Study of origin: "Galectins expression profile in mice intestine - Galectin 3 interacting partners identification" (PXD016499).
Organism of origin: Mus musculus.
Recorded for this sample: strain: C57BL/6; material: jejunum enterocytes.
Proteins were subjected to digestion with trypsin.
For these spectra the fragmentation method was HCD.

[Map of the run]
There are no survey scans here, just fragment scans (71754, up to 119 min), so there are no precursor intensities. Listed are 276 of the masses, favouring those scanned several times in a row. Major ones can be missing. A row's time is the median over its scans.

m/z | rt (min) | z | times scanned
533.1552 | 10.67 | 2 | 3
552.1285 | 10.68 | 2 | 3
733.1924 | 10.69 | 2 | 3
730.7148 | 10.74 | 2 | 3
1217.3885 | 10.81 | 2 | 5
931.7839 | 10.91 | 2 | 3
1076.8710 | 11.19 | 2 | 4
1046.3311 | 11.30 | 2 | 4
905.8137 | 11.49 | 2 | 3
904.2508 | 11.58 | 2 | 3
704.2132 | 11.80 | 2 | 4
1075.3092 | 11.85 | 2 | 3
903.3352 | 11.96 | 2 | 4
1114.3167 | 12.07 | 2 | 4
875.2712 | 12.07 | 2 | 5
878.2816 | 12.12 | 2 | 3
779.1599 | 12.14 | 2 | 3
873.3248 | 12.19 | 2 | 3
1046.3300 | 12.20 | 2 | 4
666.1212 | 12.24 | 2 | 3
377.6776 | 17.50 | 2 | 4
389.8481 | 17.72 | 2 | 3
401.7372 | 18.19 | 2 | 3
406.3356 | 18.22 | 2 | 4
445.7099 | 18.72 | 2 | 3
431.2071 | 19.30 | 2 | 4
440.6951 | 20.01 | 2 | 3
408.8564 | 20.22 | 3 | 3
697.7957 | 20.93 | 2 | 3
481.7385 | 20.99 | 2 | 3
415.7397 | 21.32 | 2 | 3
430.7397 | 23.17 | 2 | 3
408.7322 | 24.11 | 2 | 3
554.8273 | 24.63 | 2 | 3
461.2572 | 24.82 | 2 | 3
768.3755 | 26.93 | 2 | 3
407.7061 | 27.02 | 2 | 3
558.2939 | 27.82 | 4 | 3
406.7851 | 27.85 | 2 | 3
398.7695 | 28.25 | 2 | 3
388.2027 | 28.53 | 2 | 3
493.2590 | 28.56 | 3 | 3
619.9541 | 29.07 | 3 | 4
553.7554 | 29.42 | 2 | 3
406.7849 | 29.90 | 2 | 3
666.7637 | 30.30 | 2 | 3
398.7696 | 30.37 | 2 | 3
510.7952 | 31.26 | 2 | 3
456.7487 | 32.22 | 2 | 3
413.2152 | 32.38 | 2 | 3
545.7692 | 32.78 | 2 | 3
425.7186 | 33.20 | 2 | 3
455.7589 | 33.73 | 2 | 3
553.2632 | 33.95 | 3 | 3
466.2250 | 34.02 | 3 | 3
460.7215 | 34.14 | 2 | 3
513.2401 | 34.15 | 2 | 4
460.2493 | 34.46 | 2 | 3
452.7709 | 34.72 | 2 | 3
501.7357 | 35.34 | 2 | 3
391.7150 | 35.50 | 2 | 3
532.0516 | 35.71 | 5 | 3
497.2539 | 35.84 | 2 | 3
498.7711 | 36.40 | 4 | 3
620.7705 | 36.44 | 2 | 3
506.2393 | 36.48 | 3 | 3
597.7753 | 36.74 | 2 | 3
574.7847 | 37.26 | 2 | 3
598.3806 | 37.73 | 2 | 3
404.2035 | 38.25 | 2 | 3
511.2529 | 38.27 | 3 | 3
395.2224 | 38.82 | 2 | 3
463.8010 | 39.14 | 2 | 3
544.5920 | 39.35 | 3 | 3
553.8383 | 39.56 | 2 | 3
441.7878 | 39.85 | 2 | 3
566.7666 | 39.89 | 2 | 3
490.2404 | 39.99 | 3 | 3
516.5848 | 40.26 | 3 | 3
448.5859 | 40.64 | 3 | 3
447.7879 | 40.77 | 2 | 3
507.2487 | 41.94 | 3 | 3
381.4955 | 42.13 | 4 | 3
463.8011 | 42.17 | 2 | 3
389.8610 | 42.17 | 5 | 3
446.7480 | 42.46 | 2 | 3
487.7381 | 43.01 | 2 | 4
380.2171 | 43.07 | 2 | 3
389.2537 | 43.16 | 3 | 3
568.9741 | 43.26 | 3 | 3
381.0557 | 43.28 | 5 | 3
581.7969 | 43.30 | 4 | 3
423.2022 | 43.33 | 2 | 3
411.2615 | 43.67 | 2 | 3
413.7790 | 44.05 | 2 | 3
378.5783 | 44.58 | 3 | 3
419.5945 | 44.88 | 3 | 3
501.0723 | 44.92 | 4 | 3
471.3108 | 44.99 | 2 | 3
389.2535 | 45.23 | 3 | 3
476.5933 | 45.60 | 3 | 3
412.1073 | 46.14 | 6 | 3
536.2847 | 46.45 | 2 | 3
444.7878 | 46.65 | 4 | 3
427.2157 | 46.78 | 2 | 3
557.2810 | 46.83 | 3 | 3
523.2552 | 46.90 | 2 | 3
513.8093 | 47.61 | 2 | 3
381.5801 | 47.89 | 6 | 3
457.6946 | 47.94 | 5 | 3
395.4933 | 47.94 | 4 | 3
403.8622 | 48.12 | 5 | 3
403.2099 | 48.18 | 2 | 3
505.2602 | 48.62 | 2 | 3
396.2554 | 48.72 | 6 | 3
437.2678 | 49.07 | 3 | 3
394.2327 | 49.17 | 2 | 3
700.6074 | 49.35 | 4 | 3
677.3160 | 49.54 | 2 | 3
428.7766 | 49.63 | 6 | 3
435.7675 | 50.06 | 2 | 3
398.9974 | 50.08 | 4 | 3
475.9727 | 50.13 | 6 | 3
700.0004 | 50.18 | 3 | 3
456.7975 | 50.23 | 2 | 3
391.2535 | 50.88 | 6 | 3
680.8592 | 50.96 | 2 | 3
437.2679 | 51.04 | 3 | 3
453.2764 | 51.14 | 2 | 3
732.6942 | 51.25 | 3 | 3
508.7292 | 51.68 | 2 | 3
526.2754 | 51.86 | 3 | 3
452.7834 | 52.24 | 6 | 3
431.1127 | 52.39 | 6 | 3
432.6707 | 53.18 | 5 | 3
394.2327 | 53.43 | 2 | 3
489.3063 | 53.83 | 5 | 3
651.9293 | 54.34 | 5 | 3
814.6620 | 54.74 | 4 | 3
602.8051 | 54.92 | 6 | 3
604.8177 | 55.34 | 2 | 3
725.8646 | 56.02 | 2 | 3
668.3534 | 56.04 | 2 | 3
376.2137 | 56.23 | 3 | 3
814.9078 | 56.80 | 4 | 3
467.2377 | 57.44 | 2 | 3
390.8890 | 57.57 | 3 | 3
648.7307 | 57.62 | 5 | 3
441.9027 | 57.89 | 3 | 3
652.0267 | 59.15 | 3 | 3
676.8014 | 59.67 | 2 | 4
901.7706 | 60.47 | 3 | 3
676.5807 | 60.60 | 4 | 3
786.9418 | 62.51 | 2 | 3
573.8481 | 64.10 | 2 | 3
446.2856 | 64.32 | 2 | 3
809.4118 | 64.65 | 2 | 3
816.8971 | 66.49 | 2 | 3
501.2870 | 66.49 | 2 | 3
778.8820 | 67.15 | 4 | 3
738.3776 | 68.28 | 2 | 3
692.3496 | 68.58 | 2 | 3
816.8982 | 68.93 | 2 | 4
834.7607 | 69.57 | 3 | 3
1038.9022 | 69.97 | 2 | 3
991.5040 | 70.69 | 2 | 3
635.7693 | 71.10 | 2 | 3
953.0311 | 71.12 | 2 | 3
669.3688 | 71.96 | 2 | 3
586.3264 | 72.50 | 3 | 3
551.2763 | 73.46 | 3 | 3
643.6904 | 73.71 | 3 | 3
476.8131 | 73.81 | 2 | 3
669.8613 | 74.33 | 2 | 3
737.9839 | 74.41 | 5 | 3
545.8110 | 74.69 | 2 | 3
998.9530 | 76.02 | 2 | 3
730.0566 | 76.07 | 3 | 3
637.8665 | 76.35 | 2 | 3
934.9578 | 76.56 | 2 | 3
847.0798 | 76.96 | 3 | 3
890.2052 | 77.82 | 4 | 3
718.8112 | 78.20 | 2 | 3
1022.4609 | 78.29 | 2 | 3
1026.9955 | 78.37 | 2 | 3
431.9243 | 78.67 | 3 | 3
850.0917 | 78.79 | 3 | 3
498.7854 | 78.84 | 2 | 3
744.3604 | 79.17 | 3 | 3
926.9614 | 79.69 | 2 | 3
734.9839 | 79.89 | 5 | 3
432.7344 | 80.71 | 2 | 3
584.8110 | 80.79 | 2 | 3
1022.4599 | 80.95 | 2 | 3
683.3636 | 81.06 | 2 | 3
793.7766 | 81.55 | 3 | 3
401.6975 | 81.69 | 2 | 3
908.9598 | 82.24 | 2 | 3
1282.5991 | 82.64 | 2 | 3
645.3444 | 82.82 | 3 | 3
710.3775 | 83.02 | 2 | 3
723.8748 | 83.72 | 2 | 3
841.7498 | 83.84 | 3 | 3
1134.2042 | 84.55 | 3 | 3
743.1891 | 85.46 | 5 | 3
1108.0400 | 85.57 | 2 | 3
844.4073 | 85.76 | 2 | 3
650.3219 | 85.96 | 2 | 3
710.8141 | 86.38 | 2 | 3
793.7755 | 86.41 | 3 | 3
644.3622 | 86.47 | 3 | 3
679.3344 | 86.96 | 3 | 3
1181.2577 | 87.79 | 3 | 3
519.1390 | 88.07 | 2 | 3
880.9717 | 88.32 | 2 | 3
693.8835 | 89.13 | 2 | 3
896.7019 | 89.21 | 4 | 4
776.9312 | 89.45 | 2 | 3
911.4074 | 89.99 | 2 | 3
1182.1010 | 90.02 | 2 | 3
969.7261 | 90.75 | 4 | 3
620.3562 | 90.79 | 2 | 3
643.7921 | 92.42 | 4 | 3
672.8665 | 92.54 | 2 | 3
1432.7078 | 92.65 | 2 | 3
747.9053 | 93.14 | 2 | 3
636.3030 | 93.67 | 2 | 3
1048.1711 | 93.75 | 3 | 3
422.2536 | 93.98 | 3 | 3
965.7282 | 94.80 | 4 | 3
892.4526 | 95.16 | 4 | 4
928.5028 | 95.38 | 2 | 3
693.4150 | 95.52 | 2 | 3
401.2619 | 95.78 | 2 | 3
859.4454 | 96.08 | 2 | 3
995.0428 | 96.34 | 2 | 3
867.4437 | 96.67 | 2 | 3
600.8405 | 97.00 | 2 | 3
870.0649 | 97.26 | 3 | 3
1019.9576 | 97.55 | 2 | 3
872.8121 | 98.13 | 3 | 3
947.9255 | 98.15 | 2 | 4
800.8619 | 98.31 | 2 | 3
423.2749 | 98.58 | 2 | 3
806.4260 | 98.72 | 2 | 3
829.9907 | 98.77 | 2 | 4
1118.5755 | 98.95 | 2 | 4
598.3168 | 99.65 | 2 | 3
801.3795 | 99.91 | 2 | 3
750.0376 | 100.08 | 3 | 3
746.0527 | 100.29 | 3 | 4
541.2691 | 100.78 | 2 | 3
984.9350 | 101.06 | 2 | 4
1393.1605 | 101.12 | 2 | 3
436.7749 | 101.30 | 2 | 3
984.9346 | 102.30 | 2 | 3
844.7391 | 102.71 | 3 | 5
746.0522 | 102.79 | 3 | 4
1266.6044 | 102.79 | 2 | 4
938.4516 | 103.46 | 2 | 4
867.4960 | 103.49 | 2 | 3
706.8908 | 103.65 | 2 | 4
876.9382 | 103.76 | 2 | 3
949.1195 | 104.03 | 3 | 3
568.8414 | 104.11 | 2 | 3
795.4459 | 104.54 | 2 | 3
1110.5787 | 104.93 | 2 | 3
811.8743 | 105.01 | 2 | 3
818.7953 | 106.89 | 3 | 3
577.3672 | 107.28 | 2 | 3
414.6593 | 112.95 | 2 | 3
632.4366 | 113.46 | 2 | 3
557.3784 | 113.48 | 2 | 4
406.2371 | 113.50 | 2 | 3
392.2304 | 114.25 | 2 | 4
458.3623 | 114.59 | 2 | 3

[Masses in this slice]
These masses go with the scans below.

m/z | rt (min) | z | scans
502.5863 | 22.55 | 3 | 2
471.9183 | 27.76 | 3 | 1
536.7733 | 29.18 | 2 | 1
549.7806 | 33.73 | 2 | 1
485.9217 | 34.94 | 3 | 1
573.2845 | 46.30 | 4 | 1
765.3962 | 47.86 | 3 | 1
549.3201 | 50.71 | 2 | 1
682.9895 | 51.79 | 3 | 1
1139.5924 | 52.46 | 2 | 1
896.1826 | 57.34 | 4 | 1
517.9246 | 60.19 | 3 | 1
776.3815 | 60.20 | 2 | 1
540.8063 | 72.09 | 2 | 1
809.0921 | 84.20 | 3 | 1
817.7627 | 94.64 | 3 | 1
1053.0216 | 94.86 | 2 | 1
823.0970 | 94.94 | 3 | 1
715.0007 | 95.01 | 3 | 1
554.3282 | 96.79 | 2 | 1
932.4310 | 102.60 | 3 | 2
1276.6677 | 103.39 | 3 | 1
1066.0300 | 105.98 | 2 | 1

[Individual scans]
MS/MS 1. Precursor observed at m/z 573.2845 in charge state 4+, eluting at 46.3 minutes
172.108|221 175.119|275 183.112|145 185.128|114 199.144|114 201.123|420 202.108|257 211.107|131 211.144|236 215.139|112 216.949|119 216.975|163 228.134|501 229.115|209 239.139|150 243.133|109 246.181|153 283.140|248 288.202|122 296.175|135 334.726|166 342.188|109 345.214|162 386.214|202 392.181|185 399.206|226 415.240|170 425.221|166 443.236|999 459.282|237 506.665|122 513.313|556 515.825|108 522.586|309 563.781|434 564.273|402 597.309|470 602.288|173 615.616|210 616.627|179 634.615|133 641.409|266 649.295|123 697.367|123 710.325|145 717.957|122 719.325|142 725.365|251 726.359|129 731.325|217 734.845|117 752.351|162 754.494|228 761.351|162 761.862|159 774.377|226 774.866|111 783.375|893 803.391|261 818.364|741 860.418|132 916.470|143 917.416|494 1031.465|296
Interpreted peaks: y2 +VK (246.181); y13(2+) (734.845); y14(2+) +P (783.375); b4 (342.188); b5 +T (443.236); b7 +PG (597.309); b8 +Q (725.365); y4-NH3(2+) (215.139); y14-H2O(2+) (774.377); y14-NH3(2+) (774.866); b5-H2O (425.221); a5 (415.240); int(PGQ) (283.140)
Possible identities:
* RGAGTPGQPGQVSQQELDTVVK, carrying a potassium ion in place of a proton (+37.956 Da) at an undetermined site [40%]
* anything else [60%]

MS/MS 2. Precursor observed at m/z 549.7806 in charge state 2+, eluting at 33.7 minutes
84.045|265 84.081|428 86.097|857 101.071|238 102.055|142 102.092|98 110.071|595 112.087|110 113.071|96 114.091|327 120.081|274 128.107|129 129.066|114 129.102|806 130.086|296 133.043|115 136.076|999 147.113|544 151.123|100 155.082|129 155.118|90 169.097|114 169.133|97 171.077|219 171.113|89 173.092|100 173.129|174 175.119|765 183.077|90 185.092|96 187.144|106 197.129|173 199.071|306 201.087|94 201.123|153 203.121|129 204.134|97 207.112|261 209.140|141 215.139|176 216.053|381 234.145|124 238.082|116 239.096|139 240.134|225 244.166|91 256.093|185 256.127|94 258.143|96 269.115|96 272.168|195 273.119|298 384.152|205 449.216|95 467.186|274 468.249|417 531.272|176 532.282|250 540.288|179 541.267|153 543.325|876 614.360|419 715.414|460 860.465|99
Interpreted peaks: y1 +R (175.119); y5 (543.325); y5(2+) (272.168); y6 +A (614.360); y7 +T (715.414); b2 +(+26)-DG (199.071); b3 +G (256.093); b4 +Q (384.152); b3-H2O (238.082); b5-H2O (467.186); a2 (171.077); prec-NH3(2+) (541.267); int(APA) (240.134); int(PAS) (256.127); Imm-Q-NH3 (84.045); Imm-L/I (86.097); Imm-Q (101.071); Imm-R-NH3 (112.087)
Possible identities:
* (+26)-DGGQTAPASIR [80%]
* anything else [20%]

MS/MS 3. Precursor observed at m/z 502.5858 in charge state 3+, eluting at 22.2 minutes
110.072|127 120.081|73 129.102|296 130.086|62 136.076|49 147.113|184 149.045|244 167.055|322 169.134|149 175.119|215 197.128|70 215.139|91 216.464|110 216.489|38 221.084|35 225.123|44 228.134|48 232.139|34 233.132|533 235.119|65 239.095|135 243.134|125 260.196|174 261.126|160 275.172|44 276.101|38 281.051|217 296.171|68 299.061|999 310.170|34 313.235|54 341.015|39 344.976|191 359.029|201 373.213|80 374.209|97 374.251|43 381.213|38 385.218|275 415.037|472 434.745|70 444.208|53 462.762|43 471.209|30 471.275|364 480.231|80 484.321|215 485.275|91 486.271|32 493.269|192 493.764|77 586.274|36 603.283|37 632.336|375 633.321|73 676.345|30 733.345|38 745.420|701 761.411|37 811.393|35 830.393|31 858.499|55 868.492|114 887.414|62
Interpreted peaks: y1 +K (147.113); y3 +C(cam)H (444.208); y5 +AA (586.274); y6 +F (733.345); y7 +P (830.393); y8 +G (887.414); b3 +IRD (385.218); b5(2+) +PH (310.170); b6 +G (676.345); y1-H2O (129.102); y1-NH3 (130.086); b11-NH3(2+) (603.283); Imm-H (110.072); Imm-F (120.081)
Possible identities:
* IRDPHGPFAAC(cam)HK [90%]

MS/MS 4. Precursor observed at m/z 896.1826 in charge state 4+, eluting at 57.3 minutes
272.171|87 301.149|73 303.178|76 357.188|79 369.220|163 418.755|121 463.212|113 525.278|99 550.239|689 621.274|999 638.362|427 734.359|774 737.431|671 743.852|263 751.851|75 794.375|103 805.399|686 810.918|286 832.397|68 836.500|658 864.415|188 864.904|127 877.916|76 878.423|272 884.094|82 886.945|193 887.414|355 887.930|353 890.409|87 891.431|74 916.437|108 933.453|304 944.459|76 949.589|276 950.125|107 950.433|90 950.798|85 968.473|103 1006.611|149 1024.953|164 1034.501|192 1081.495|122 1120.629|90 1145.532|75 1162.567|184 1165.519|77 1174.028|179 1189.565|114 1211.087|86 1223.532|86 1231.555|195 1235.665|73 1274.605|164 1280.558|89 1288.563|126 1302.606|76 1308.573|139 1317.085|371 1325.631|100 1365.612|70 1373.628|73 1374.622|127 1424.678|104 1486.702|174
Interpreted peaks: y2 +QR (303.178); y3 +C(cam) (463.212); y4 +S (550.239); y5 +A (621.274); y6 +L (734.359); y7 +A (805.399); y8 +Q (933.453); y9 +T (1034.501); y11 +GA (1162.567); y18(2+) (1024.953); y19(2+) +I (1081.495); y20(2+) +Q (1145.532); y21(2+) +G (1174.028); y22(2+) +N(deam) (1231.555); y23(2+) +N (1288.563); y24(2+) +G (1317.085); y25(2+) +I (1373.628); b3 +KNN (357.188); b5 +PA (525.278); b6 +I (638.362); b7 +V (737.431); b7(2+) (369.220); b8 +V (836.500); b8(2+) (418.755); b9 +I (949.589); b10 +G (1006.611); b11 +N (1120.629); b12 +N(deam) (1235.665); b24(2+) (1274.605); b27(2+) +TQA (1424.678); b27(3+) (950.125); y8-NH3 (916.437); y13-NH3 (1374.622); y21-NH3(2+) (1165.519); y24-NH3(2+) (1308.573); int(ATQ) (301.149)
Possible identities:
* KNNPAIVVIGNN(deam)GQINYDHQNDGATQALASC(cam)QR [95%]

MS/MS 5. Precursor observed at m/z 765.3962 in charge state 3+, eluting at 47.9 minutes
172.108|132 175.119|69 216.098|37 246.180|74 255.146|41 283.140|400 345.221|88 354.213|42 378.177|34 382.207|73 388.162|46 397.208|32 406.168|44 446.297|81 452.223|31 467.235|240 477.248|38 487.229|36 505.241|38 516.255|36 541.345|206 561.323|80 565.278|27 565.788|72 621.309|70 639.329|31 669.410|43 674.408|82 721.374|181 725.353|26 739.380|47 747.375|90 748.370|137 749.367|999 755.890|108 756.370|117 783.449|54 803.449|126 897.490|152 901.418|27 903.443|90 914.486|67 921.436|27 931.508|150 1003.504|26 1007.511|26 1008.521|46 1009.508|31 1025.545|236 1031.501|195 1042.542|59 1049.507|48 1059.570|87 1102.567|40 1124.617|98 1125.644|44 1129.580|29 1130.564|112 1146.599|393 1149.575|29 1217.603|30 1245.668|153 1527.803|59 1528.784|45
Interpreted peaks: y2 +VK (246.180); y4 +TV (446.297); y5 +D (561.323); y6 +L (674.408); y7 +E (803.449); y8 +Q (931.508); y9 +Q (1059.570); y10 +S (1146.599); y11 +V (1245.668); y14 +PGQ (1527.803); b11 (1049.507); y8-NH3 (914.486); y9-NH3 (1042.542); y10-NH3 (1129.580); y14-NH3(2+) (755.890); b5-H2O (467.235); b6-NH3 (565.278); b6-NH3(2+) (283.140); b7-H2O (621.309); b8-H2O (749.367); b10-H2O (903.443); b10-H2O(2+) (452.223); b11-H2O (1031.501); b11-H2O(2+) (516.255); b12-H2O (1130.564); b12-H2O(2+) (565.788); b13-H2O (1217.603); int(SQ) (216.098); int(PGQV) (382.207)
Possible identities:
* (ac)-RGAGTPGQPGQVSQQELDTVVK [85%]
* anything else [15%]

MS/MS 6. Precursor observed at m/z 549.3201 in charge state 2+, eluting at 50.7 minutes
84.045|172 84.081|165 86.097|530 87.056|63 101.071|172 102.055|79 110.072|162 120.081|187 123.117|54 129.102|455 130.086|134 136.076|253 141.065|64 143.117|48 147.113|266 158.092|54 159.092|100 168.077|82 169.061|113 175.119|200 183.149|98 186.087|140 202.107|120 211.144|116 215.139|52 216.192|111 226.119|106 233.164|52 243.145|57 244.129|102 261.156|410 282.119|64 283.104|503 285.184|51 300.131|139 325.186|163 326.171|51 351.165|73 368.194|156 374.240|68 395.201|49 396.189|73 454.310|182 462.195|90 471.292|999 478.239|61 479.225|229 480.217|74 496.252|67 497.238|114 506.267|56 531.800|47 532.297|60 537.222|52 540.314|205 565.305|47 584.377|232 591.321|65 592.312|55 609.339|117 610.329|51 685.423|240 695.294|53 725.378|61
Interpreted peaks: y1 +K (147.113); y2 +N (261.156); y3 +L (374.240); y4 +P (471.292); y5 +L (584.377); y6 +T (685.423); b2 +QG (186.087); b3 +N (300.131); y1-H2O (129.102); y1-NH3 (130.086); y2-H2O (243.145); y2-NH3 (244.129); b2-H2O (168.077); b2-NH3 (169.061); b3-H2O (282.119); b3-NH3 (283.104); b4-H2O (395.201); b4-NH3 (396.189); b5-H2O (496.252); b5-NH3 (497.238); b6-H2O (609.339); a1 (101.071); a2 (158.092); prec-H2O(2+) (540.314); int(LP-CO) (183.149); int(LP) (211.144); int(LT) (215.139); int(PLN) (325.186); Imm-Q-NH3 (84.045); Imm-K-NH3 (84.081); Imm-L/I (86.097); Imm-N (87.056)
Possible identities:
* QGNLTLPLNK [99%]

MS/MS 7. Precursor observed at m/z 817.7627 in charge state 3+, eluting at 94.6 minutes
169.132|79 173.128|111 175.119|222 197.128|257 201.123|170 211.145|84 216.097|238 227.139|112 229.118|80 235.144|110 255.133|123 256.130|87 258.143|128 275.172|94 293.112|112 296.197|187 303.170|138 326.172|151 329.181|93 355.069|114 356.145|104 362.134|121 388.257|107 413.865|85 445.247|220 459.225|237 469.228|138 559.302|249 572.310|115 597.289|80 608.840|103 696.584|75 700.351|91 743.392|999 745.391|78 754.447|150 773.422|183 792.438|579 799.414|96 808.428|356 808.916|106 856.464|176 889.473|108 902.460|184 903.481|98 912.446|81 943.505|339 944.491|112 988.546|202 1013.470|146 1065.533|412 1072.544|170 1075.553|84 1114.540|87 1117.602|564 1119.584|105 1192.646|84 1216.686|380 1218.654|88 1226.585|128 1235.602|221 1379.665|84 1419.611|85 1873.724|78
Interpreted peaks: y2 +QK (275.172); y3 +L (388.257); y6 +PEE (743.392); y7 +L (856.464); y8 +S (943.505); y9 +E (1072.544); y10 +Y (1235.602); y16(2+) (944.491); y19(3+) +PGG (700.351); b8 (792.438); b9 +P (889.473); b9(2+) (445.247); b10 +V (988.546); b11 +E (1117.602); b11(2+) (559.302); b12 +V (1216.686); b12(2+) (608.840); b17(2+) (903.481); y2-NH3 (258.143); int(PV-CO) (169.132); int(SL-CO) (173.128); int(PV) (197.128); int(SL) (201.123); int(LP) (211.145); int(LD) (229.118); int(YE) (293.112); int(LDP) (326.172); int(PEE) (356.145); int(LPEE) (469.228); int(PEELQ) (597.289)
Possible identities:
* (+26)-RLGPGGLDPVEVYESLPEELQK [35%]
* anything else [65%]

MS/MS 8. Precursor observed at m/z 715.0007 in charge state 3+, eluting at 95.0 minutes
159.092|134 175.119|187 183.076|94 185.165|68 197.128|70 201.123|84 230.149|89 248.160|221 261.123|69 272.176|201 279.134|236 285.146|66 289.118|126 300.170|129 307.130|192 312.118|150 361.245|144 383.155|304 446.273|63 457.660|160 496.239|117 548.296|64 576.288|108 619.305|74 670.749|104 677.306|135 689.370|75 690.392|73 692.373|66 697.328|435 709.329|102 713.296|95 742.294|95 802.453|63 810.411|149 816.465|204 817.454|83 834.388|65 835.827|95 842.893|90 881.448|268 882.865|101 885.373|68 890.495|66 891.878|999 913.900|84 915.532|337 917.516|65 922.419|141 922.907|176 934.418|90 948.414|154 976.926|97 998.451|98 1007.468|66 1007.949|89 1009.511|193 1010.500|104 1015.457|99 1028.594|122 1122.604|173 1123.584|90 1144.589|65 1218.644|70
Interpreted peaks: y2 +TK (248.160); y3 +I (361.245); y6 +LTD (690.392); y8 +NI (917.516); y17(2+) (922.419); y18(2+) +W (1015.457); y18(3+) (677.306); b2 +IW (300.170); y2-H2O (230.149); y17-NH3(2+) (913.900); a2 (272.176); prec-NH3(3+) (709.329); Imm-W (159.092)
Possible identities:
* IWC(cam)FGPDGTGPNILTDITK, carrying a calcium ion in place of two protons (+37.947 Da) at an undetermined site [40%]
* anything else [60%]

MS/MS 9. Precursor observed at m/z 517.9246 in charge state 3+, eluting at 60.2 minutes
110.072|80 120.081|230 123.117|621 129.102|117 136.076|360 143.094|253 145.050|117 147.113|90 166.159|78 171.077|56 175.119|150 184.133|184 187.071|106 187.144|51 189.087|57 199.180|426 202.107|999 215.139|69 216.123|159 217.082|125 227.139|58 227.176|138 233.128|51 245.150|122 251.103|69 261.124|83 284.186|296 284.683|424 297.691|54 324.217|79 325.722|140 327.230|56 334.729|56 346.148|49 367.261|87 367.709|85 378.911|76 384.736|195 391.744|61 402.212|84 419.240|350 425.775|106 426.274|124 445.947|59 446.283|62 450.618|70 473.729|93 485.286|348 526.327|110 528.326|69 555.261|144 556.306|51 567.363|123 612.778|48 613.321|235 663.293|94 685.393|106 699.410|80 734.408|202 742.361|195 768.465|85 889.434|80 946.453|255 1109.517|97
Interpreted peaks: y1 +R (175.119); y3 +PF (419.240); y5 +GH (613.321); y6 +E (742.361); y7 +F (889.434); y8 +G (946.453); y8(2+) (473.729); y9 +Y (1109.517); y9(2+) (555.261); y10(2+) +D (612.778); y11(2+) +T (663.293); b2 +IL (227.176); y3-NH3 (402.212); a2 (199.180); Imm-H (110.072); Imm-F (120.081); Imm-Y (136.076)
Possible identities:
* ILTDYGFEGHPFR [99%]

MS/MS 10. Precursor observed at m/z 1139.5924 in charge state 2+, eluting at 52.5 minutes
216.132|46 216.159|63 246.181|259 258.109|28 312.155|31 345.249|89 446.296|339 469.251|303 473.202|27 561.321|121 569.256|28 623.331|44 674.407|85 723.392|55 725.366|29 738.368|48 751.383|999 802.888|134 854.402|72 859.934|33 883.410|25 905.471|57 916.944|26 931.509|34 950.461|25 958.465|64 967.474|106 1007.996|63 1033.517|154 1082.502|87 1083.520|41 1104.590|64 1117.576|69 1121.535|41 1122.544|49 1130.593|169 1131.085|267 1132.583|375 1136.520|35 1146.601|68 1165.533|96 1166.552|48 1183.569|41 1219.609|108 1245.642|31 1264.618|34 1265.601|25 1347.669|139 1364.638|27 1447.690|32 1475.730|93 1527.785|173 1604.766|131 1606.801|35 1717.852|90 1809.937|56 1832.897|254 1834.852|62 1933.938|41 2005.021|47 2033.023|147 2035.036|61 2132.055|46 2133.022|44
Interpreted peaks: y2 +VK (246.181); y3 +V (345.249); y4 +T (446.296); y5 +D (561.321); y6 +L (674.407); y8 +QE (931.509); y10 +SQ (1146.601); y14 (1527.785); y17 +PGQ (1809.937); b5 (469.251); b7 +PG (623.331); b8 +Q (751.383); b10 +PG (905.471); b11 +Q (1033.517); b12 +V (1132.583); b13 +S (1219.609); b14 +Q (1347.669); b15 +Q (1475.730); b15(2+) (738.368); b16 +E (1604.766); b16(2+) (802.888); b17 +L (1717.852); b18 +D (1832.897); b18(2+) (916.944); b19 +T (1933.938); b19(2+) (967.474); b20 +V (2033.023); b21 +V (2132.055); b19-H2O(2+) (958.465); b20-H2O(2+) (1007.996); a8 (723.392); a12 (1104.590); prec-H2O(2+) (1130.593); prec-NH3(2+) (1131.085); int(QE) (258.109); int(SQQE) (473.202)
Possible identities:
* (+26)-RGAGTPGQPGQVSQQELDTVVK [30%]
* anything else [70%]

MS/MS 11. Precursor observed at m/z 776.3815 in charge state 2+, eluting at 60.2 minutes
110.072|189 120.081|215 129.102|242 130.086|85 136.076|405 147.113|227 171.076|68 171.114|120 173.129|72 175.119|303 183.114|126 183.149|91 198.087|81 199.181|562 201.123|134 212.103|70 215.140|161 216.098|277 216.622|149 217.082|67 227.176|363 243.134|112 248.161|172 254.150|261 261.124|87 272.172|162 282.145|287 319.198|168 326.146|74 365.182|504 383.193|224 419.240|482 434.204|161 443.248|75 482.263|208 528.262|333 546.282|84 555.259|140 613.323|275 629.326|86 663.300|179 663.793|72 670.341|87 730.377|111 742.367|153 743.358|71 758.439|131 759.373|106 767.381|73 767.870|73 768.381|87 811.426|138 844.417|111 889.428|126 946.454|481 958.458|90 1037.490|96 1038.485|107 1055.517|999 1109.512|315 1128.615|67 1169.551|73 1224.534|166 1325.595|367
Same neutral mass as scan 9, at another charge and at about the same time. Recurring here: scan 9's y3, y5, y6, y7, y8, y9, y9(2+) and y11(2+).
Interpreted peaks: y1 +R (175.119); y3 +PF (419.240); y5 +GH (613.323); y6 +E (742.367); y7 +F (889.428); y8 +G (946.454); y9 +Y (1109.512); y9(2+) (555.259); y10 +D (1224.534); y11 +T (1325.595); y11(2+) (663.300); b2 +IL (227.176); b4 +TD (443.248); a2 (199.181); prec-H2O(2+) (767.381); prec-NH3(2+) (767.870); int(LT) (215.140); int(TD) (217.082); Imm-H (110.072); Imm-F (120.081); Imm-Y (136.076)
Possible identities:
* ILTDYGFEGHPFR [99%]

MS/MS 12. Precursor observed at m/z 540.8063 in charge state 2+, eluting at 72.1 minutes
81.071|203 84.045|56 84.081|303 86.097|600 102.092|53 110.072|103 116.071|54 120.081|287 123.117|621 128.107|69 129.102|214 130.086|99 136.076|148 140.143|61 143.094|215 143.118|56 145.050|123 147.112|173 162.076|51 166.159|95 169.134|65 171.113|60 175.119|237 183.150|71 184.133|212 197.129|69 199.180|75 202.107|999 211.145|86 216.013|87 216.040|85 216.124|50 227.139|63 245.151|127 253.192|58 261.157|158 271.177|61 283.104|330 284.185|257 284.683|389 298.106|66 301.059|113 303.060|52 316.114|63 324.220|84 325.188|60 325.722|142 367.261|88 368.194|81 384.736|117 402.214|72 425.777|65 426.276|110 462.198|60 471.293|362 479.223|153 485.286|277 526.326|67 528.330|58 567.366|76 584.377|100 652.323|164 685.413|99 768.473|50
Against scan 6, the neutral mass is about 17.03 Da lighter. Recurring here: scan 6's y1, y2, y4, y5 and y6. Moved by the same mass: that scan's b3 to 283.104.
Interpreted peaks: y1 +K (147.112); y2 +N (261.157); y4 +PL (471.293); y5 +L (584.377); y6 +T (685.413); y9(2+) +GNL (485.286); b3 +(pyro)-QGN (283.104); y1-H2O (129.102); y1-NH3 (130.086); b5-H2O (479.223); a1 (84.045); int(PLN) (325.188); Imm-K-NH3 (84.081); Imm-L/I (86.097)
Possible identities:
* (pyro)-QGNLTLPLNK [99%]

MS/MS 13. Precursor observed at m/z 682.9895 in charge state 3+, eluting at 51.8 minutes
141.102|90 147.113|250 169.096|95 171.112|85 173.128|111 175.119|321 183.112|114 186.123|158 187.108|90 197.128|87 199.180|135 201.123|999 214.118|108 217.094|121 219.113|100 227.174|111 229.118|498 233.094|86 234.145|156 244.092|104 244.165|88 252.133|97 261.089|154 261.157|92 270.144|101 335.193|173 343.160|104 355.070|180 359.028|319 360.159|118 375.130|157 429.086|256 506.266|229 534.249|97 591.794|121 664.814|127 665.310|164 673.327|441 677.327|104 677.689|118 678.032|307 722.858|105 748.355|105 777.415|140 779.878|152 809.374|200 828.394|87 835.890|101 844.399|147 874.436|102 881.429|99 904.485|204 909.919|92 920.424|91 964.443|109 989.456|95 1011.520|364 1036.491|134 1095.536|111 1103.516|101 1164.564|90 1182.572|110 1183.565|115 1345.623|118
Interpreted peaks: y1 +K (147.113); y2 +S (234.145); y3 +T (335.193); y7 (777.415); y9 +PH (1011.520); y9(2+) (506.266); y11 +GN (1182.572); y11(2+) (591.794); y12 +Y (1345.623); y12(2+) (673.327); y13(2+) +V (722.858); y14(2+) +N (779.878); y15(2+) +E (844.399); y16(2+) +M (909.919); b2 +DL (229.118); b3 +M (360.159); y11-H2O (1164.564); y12-NH3(2+) (664.814); y15-NH3(2+) (835.890); a2 (201.123); prec-NH3(3+) (677.327); int(NV-CO) (186.123); int(NV) (214.118); int(ME-CO) (233.094); int(EN) (244.092); int(ME) (261.089); int(ENV) (343.160); int(MEN) (375.130); y12-NH3(2+)+i (665.310); y11+i (1183.565)
Possible identities:
* DLMENVYGNPHSQNITSK [99%]

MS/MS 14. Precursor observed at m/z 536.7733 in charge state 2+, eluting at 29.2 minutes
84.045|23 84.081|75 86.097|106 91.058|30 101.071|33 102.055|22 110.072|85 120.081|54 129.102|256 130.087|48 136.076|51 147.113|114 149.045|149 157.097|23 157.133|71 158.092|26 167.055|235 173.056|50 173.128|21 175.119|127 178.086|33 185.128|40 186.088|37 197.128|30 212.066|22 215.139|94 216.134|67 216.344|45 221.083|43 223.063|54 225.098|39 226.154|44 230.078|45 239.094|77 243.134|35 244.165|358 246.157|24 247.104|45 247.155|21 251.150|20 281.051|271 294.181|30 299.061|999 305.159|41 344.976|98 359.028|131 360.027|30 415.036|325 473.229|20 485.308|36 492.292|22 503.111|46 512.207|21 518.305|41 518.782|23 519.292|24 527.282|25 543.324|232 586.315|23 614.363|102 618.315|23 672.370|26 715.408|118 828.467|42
Interpreted peaks: y1 +R (175.119); y5 (543.324); y6 +A (614.363); y7 +T (715.408); b2 +DG (173.056); b3 +G (230.078); y1-NH3 (158.092); b3-H2O (212.066); b6-H2O (512.207); Imm-Q-NH3 (84.045); Imm-L/I (86.097); Imm-Q (101.071)
Possible identities:
* DGGQTAPASIR [99%]

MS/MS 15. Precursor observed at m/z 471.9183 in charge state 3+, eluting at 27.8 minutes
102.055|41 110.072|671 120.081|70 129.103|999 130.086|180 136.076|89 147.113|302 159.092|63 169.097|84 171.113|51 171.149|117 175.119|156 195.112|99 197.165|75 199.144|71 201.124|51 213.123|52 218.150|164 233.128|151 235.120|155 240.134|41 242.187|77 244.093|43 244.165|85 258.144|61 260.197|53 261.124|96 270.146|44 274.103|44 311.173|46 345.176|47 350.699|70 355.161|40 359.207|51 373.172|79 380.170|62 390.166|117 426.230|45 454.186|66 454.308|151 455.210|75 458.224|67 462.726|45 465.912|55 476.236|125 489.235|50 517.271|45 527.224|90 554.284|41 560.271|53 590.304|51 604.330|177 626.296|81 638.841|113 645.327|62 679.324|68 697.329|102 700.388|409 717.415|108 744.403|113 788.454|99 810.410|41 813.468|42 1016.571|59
Interpreted peaks: y1 +K (147.113); y2 +A (218.150); y4 +EE (476.236); y5 +K (604.330); y6 +I (717.415); y6(2+) (359.207); y7 +A (788.454); y9 +EV (1016.571); y11(2+) +PY (638.841); y11(3+) (426.230); b2 +HP (235.120); b4 +YE (527.224); b5 +V (626.296); b6 +A (697.329); b7 +I (810.410); y1-H2O (129.103); y1-NH3 (130.086); y2-NH3 (201.124); y4-H2O (458.224); y6-NH3 (700.388); y6-NH3(2+) (350.699); b3-H2O (380.170); b6-H2O (679.324); prec-H2O(3+) (465.912); int(VA) (171.113); int(PY-CO) (233.128); int(KE-H2O) (240.134); int(IK) (242.187); int(KE) (258.144); int(PY) (261.124); int(PYE) (390.166); int(PYEV) (489.235); int(PYEVA) (560.271); Imm-E (102.055); Imm-H (110.072); Imm-Y (136.076)
Possible identities:
* HPYEVAIKEEAK [99%]

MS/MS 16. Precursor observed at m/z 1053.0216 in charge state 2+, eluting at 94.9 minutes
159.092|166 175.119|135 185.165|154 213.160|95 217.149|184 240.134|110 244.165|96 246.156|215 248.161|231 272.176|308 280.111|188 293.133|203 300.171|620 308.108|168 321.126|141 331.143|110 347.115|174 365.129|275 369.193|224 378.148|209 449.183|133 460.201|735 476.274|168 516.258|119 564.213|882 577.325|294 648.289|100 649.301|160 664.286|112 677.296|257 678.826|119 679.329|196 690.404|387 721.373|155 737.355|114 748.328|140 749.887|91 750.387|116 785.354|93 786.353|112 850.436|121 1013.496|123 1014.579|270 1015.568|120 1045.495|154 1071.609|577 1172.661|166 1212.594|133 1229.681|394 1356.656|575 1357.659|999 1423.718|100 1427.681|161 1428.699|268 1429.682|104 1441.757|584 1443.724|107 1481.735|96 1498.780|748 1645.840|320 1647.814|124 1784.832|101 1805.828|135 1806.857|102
Interpreted peaks: y2 +TK (248.161); y4 +DI (476.274); y5 +T (577.325); y6 +L (690.404); y9 +PNI (1014.579); y10 +G (1071.609); y11 +T (1172.661); y12 +G (1229.681); y14 +PD (1441.757); y14(2+) (721.373); y15 +G (1498.780); y15(2+) (749.887); y16 +F (1645.840); b2 +IW (300.171); b3 +C(cam) (460.201); b5 +FG (664.286); y14-H2O (1423.718); y15-NH3 (1481.735); a2 (272.176); int(C(cam)F-CO) (280.111); int(C(cam)F) (308.108); int(WC(cam)) (347.115); int(C(cam)FG) (365.129); Imm-W (159.092); y15(2+)+i (750.387)
Possible identities:
* IWC(cam)FGPDGTGPNILTDITK [99%]

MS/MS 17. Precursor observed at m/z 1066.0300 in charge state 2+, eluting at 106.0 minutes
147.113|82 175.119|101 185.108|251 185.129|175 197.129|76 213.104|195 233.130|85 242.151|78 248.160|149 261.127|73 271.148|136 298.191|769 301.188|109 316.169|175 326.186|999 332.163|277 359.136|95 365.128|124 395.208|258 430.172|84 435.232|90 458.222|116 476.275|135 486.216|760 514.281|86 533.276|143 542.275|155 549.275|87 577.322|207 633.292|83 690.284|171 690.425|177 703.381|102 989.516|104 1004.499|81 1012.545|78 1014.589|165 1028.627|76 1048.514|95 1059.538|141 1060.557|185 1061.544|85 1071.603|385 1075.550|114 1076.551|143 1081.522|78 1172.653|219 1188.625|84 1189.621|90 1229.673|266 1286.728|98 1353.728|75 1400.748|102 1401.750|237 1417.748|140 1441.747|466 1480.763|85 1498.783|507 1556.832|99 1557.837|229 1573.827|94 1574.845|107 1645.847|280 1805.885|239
Against scan 16, the neutral mass is about 26.02 Da heavier. Recurring here: that scan's y5, y9, y10, y11, y12, y14, y15 and y16. Shifted by that mass: scan 16's b2 to 326.186, b3 to 486.216.
Interpreted peaks: y1 +K (147.113); y2 +T (248.160); y4 +DI (476.275); y5 +T (577.322); y9 (1014.589); y10 +G (1071.603); y11 +T (1172.653); y12 +G (1229.673); y14 +PD (1441.747); y15 +G (1498.783); y16 +F (1645.847); y17 +C(cam) (1805.885); b2 +(+26)-IW (326.186); b3 +C(cam) (486.216); b4 +F (633.292); y15-H2O (1480.763); a2 (298.191); a3 (458.222); int(C(cam)FG) (365.128)
Possible identities:
* (+26)-IWC(cam)FGPDGTGPNILTDITK [85%]
* anything else [15%]

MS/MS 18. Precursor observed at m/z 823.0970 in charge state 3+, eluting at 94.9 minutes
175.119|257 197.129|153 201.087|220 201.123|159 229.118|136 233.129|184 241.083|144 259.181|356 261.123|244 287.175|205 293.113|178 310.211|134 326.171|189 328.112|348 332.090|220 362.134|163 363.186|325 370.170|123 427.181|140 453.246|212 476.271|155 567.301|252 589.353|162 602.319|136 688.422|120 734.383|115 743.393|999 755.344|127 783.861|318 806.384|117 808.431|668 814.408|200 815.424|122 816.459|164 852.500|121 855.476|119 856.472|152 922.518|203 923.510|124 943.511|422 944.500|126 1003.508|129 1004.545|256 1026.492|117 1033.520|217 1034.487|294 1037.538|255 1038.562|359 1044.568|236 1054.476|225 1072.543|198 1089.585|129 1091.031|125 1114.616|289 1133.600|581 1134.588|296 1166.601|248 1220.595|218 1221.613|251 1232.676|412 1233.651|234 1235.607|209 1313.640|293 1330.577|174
Interpreted peaks: -
Possible identities: unidentified

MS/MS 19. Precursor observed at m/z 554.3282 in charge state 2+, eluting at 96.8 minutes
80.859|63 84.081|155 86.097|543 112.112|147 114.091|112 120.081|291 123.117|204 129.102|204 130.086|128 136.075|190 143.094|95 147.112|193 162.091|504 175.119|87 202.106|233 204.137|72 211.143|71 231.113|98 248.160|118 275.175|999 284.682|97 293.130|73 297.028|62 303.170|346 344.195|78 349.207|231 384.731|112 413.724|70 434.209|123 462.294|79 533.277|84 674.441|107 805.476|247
Interpreted peaks: y1 +K (147.112); y2 +T (248.160); y3 +T (349.207); y4 +I (462.294); y6 +VL (674.441); y7 +M (805.476); b2 +(+26)-LY (303.170); b3 +M (434.209); b4 +V (533.277); y1-H2O (129.102); y1-NH3 (130.086); a1 (112.112); a2 (275.175); int(MV) (231.113); Imm-K-NH3 (84.081); Imm-L/I (86.097); Imm-Y (136.075)
Possible identities:
* (+26)-LYMVLITTK [85%]
* anything else [15%]

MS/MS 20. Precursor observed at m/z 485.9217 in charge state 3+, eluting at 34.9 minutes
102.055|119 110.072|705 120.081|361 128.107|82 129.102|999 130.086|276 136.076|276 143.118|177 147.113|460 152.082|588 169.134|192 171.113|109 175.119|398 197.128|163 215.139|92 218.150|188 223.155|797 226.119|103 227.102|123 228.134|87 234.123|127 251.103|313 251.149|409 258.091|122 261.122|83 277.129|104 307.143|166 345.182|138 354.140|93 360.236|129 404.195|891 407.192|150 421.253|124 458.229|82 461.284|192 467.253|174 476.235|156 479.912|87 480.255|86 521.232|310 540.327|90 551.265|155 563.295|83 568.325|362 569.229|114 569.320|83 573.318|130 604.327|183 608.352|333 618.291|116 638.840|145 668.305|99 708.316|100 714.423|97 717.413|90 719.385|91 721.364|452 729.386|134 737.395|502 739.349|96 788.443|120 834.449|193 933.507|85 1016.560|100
Compared with scan 15, the neutral mass is about 42.01 Da heavier. Recurring here: that scan's y1, y2, y4, y5, y6, y7, y9 and y11(2+). Moved by the same mass: that scan's b2 to 277.129, b4 to 569.229, b5 to 668.305, b6 to 739.349.
Interpreted peaks: y1 +K (147.113); y2 +A (218.150); y4 +EE (476.235); y5 +K (604.327); y6 +I (717.413); y7 +A (788.443); y9 +EV (1016.560); y11(2+) +PY (638.840); b2 +(ac)-HP (277.129); b4 +YE (569.229); b5 +V (668.305); b6 +A (739.349); y1-H2O (129.102); y1-NH3 (130.086); y4-H2O (458.229); a1 (152.082); prec-H2O(3+) (479.912); Imm-E (102.055); Imm-H (110.072); Imm-Y (136.076)
Possible identities:
* (ac)-HPYEVAIKEEAK [85%]
* anything else [15%]

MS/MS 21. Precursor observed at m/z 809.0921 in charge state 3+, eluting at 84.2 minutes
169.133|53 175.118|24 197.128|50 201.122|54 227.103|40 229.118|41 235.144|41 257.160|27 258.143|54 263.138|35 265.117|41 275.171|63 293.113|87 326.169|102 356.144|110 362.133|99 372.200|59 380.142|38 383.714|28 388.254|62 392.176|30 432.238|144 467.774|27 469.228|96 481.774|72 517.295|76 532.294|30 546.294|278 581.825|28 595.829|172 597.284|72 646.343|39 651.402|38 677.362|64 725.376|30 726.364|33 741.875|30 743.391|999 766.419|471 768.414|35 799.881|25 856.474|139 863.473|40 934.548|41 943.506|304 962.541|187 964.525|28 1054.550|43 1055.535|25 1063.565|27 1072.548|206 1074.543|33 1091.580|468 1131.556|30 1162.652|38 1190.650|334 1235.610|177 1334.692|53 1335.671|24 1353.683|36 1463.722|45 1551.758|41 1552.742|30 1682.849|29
Interpreted peaks: y2 +QK (275.171); y3 +L (388.254); y4 +E (517.295); y5 +E (646.343); y6 +P (743.391); y6(2+) (372.200); y7 +L (856.474); y8 +S (943.506); y9 +E (1072.548); y10 +Y (1235.610); y11 +V (1334.692); y12 +E (1463.722); b8 (766.419); b8(2+) (383.714); b9 +P (863.473); b9(2+) (432.238); b10 +V (962.541); b10(2+) (481.774); b11 +E (1091.580); b11(2+) (546.294); b12 +V (1190.650); b12(2+) (595.829); b13(2+) +Y (677.362); b14(2+) +E (741.875); y2-H2O (257.160); y2-NH3 (258.143); y6-H2O (725.376); y6-NH3 (726.364); y9-H2O (1054.550); b21-NH3(2+) (1131.556); a10 (934.548); a12 (1162.652); int(PV-CO) (169.133); int(PV) (197.128); int(SL) (201.122); int(PE) (227.103); int(LD) (229.118); int(VY-CO) (235.144); int(VY) (263.138); int(YE-CO) (265.117); int(YE) (293.113); int(LDP) (326.169); int(PEE) (356.144); int(YES-H2O) (362.133); int(YES) (380.142); int(LPEE) (469.228); int(PEELQ) (597.284)
Possible identities:
* RLGPGGLDPVEVYESLPEELQK [99%]

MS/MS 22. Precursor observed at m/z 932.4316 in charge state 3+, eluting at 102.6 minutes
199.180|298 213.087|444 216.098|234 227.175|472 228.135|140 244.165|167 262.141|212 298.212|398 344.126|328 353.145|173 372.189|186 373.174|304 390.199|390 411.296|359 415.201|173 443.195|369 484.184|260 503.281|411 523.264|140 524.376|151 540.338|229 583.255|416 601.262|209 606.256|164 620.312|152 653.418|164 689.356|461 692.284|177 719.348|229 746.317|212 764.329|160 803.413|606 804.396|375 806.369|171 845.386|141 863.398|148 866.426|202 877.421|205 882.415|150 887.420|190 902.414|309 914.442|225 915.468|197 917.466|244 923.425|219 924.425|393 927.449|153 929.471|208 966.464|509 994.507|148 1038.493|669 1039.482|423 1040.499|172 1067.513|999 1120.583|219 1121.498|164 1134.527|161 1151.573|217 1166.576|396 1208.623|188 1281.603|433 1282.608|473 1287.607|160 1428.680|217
Interpreted peaks: y2 +DK (262.141); y3 +Q (390.199); y4 +I (503.281); y5 +W (689.356); y6 +N (803.413); y7 +Y (966.464); y8 +T (1067.513); y9 +V (1166.576); y10 +D (1281.603); y11 +F (1428.680); b6 (601.262); b7 +Y (764.329); b8 +L (877.421); y3-H2O (372.189); y3-NH3 (373.174); b4-H2O (353.145); b5-H2O (484.184); b6-H2O (583.255); b7-H2O (746.317); a3 (228.135); int(PDM) (344.126); int(PDMV) (443.195); int(PDMVY) (606.256); y10+i (1282.608)
Possible identities:
* SAPDMVYLGSMTNFDVTYNWIQDK [99%]

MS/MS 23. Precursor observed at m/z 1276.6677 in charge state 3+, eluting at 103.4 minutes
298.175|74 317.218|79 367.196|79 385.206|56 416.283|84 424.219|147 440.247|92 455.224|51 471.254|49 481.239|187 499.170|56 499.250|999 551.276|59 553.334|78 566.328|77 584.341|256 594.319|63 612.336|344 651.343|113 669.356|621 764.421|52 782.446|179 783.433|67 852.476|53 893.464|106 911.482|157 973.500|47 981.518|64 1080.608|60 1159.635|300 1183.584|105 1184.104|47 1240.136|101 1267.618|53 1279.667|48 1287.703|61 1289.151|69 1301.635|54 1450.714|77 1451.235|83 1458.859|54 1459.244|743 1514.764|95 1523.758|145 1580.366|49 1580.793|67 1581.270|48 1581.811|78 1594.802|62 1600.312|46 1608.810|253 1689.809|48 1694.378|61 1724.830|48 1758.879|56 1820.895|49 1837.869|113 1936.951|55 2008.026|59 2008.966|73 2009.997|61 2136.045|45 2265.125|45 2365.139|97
Interpreted peaks: y3 +LGK (317.218); y4 +V (416.283); y10 (1159.635); y11 +K (1287.703); y13 +C(cam)F (1594.802); y15 +NE (1837.869); y16 +V (1936.951); y17 +A (2008.026); y18 +Q (2136.045); y20 +TQ (2365.139); y22(2+) +VI (1289.151); y26(2+) (1459.244); y27(2+) +E (1523.758); y29(2+) +GL (1608.810); b3 +(+26)-IGT (298.175); b4 +S (385.206); b6 +GG (499.250); b7 +I (612.336); b8 +G (669.356); b9 +L (782.446); b10 +E (911.482); y15-NH3 (1820.895); y26-NH3(2+) (1450.714); y27-H2O(2+) (1514.764); y29-NH3(2+) (1600.312); b4-H2O (367.196); b5-H2O (424.219); b6-H2O (481.239); b7-H2O (594.319); b8-H2O (651.343); b9-H2O (764.421); b10-H2O (893.464); a6 (471.254); a7 (584.341); int(PGSVV) (440.247); int(PGSVVI) (553.334)
Possible identities:
* (+26)-IGTSGGIGLEPGSVVITQQAVNEC(cam)FKPEFEQIVLGK [40%]
* anything else [60%]

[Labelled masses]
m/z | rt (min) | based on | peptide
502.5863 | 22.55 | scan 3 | IRDPHGPFAAC(cam)HK
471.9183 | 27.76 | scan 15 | HPYEVAIKEEAK
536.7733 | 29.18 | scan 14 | DGGQTAPASIR
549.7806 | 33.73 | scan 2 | (+26)-DGGQTAPASIR (uncertain)
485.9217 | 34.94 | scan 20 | (ac)-HPYEVAIKEEAK
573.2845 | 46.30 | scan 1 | RGAGTPGQPGQVSQQELDTVVK with a potassium ion in place of a proton (+37.956 Da) (unlocalised) (only a guess)
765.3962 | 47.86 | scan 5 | (ac)-RGAGTPGQPGQVSQQELDTVVK
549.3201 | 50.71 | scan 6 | QGNLTLPLNK
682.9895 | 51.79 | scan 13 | DLMENVYGNPHSQNITSK
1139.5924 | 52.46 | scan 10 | (+26)-RGAGTPGQPGQVSQQELDTVVK (only a guess)
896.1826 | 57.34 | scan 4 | KNNPAIVVIGNN(deam)GQINYDHQNDGATQALASC(cam)QR
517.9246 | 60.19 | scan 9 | ILTDYGFEGHPFR
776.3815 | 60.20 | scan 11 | ILTDYGFEGHPFR
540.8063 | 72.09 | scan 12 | (pyro)-QGNLTLPLNK
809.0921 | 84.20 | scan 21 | RLGPGGLDPVEVYESLPEELQK
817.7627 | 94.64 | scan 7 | (+26)-RLGPGGLDPVEVYESLPEELQK (only a guess)
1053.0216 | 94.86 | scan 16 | IWC(cam)FGPDGTGPNILTDITK
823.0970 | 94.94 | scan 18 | unknown
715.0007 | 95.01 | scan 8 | IWC(cam)FGPDGTGPNILTDITK plus a calcium ion in place of two protons (+37.947 Da), site not determined (only a guess)
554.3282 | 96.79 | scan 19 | (+26)-LYMVLITTK
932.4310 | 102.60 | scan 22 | SAPDMVYLGSMTNFDVTYNWIQDK
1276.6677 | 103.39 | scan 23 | (+26)-IGTSGGIGLEPGSVVITQQAVNEC(cam)FKPEFEQIVLGK (only a guess)
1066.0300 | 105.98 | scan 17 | (+26)-IWC(cam)FGPDGTGPNILTDITK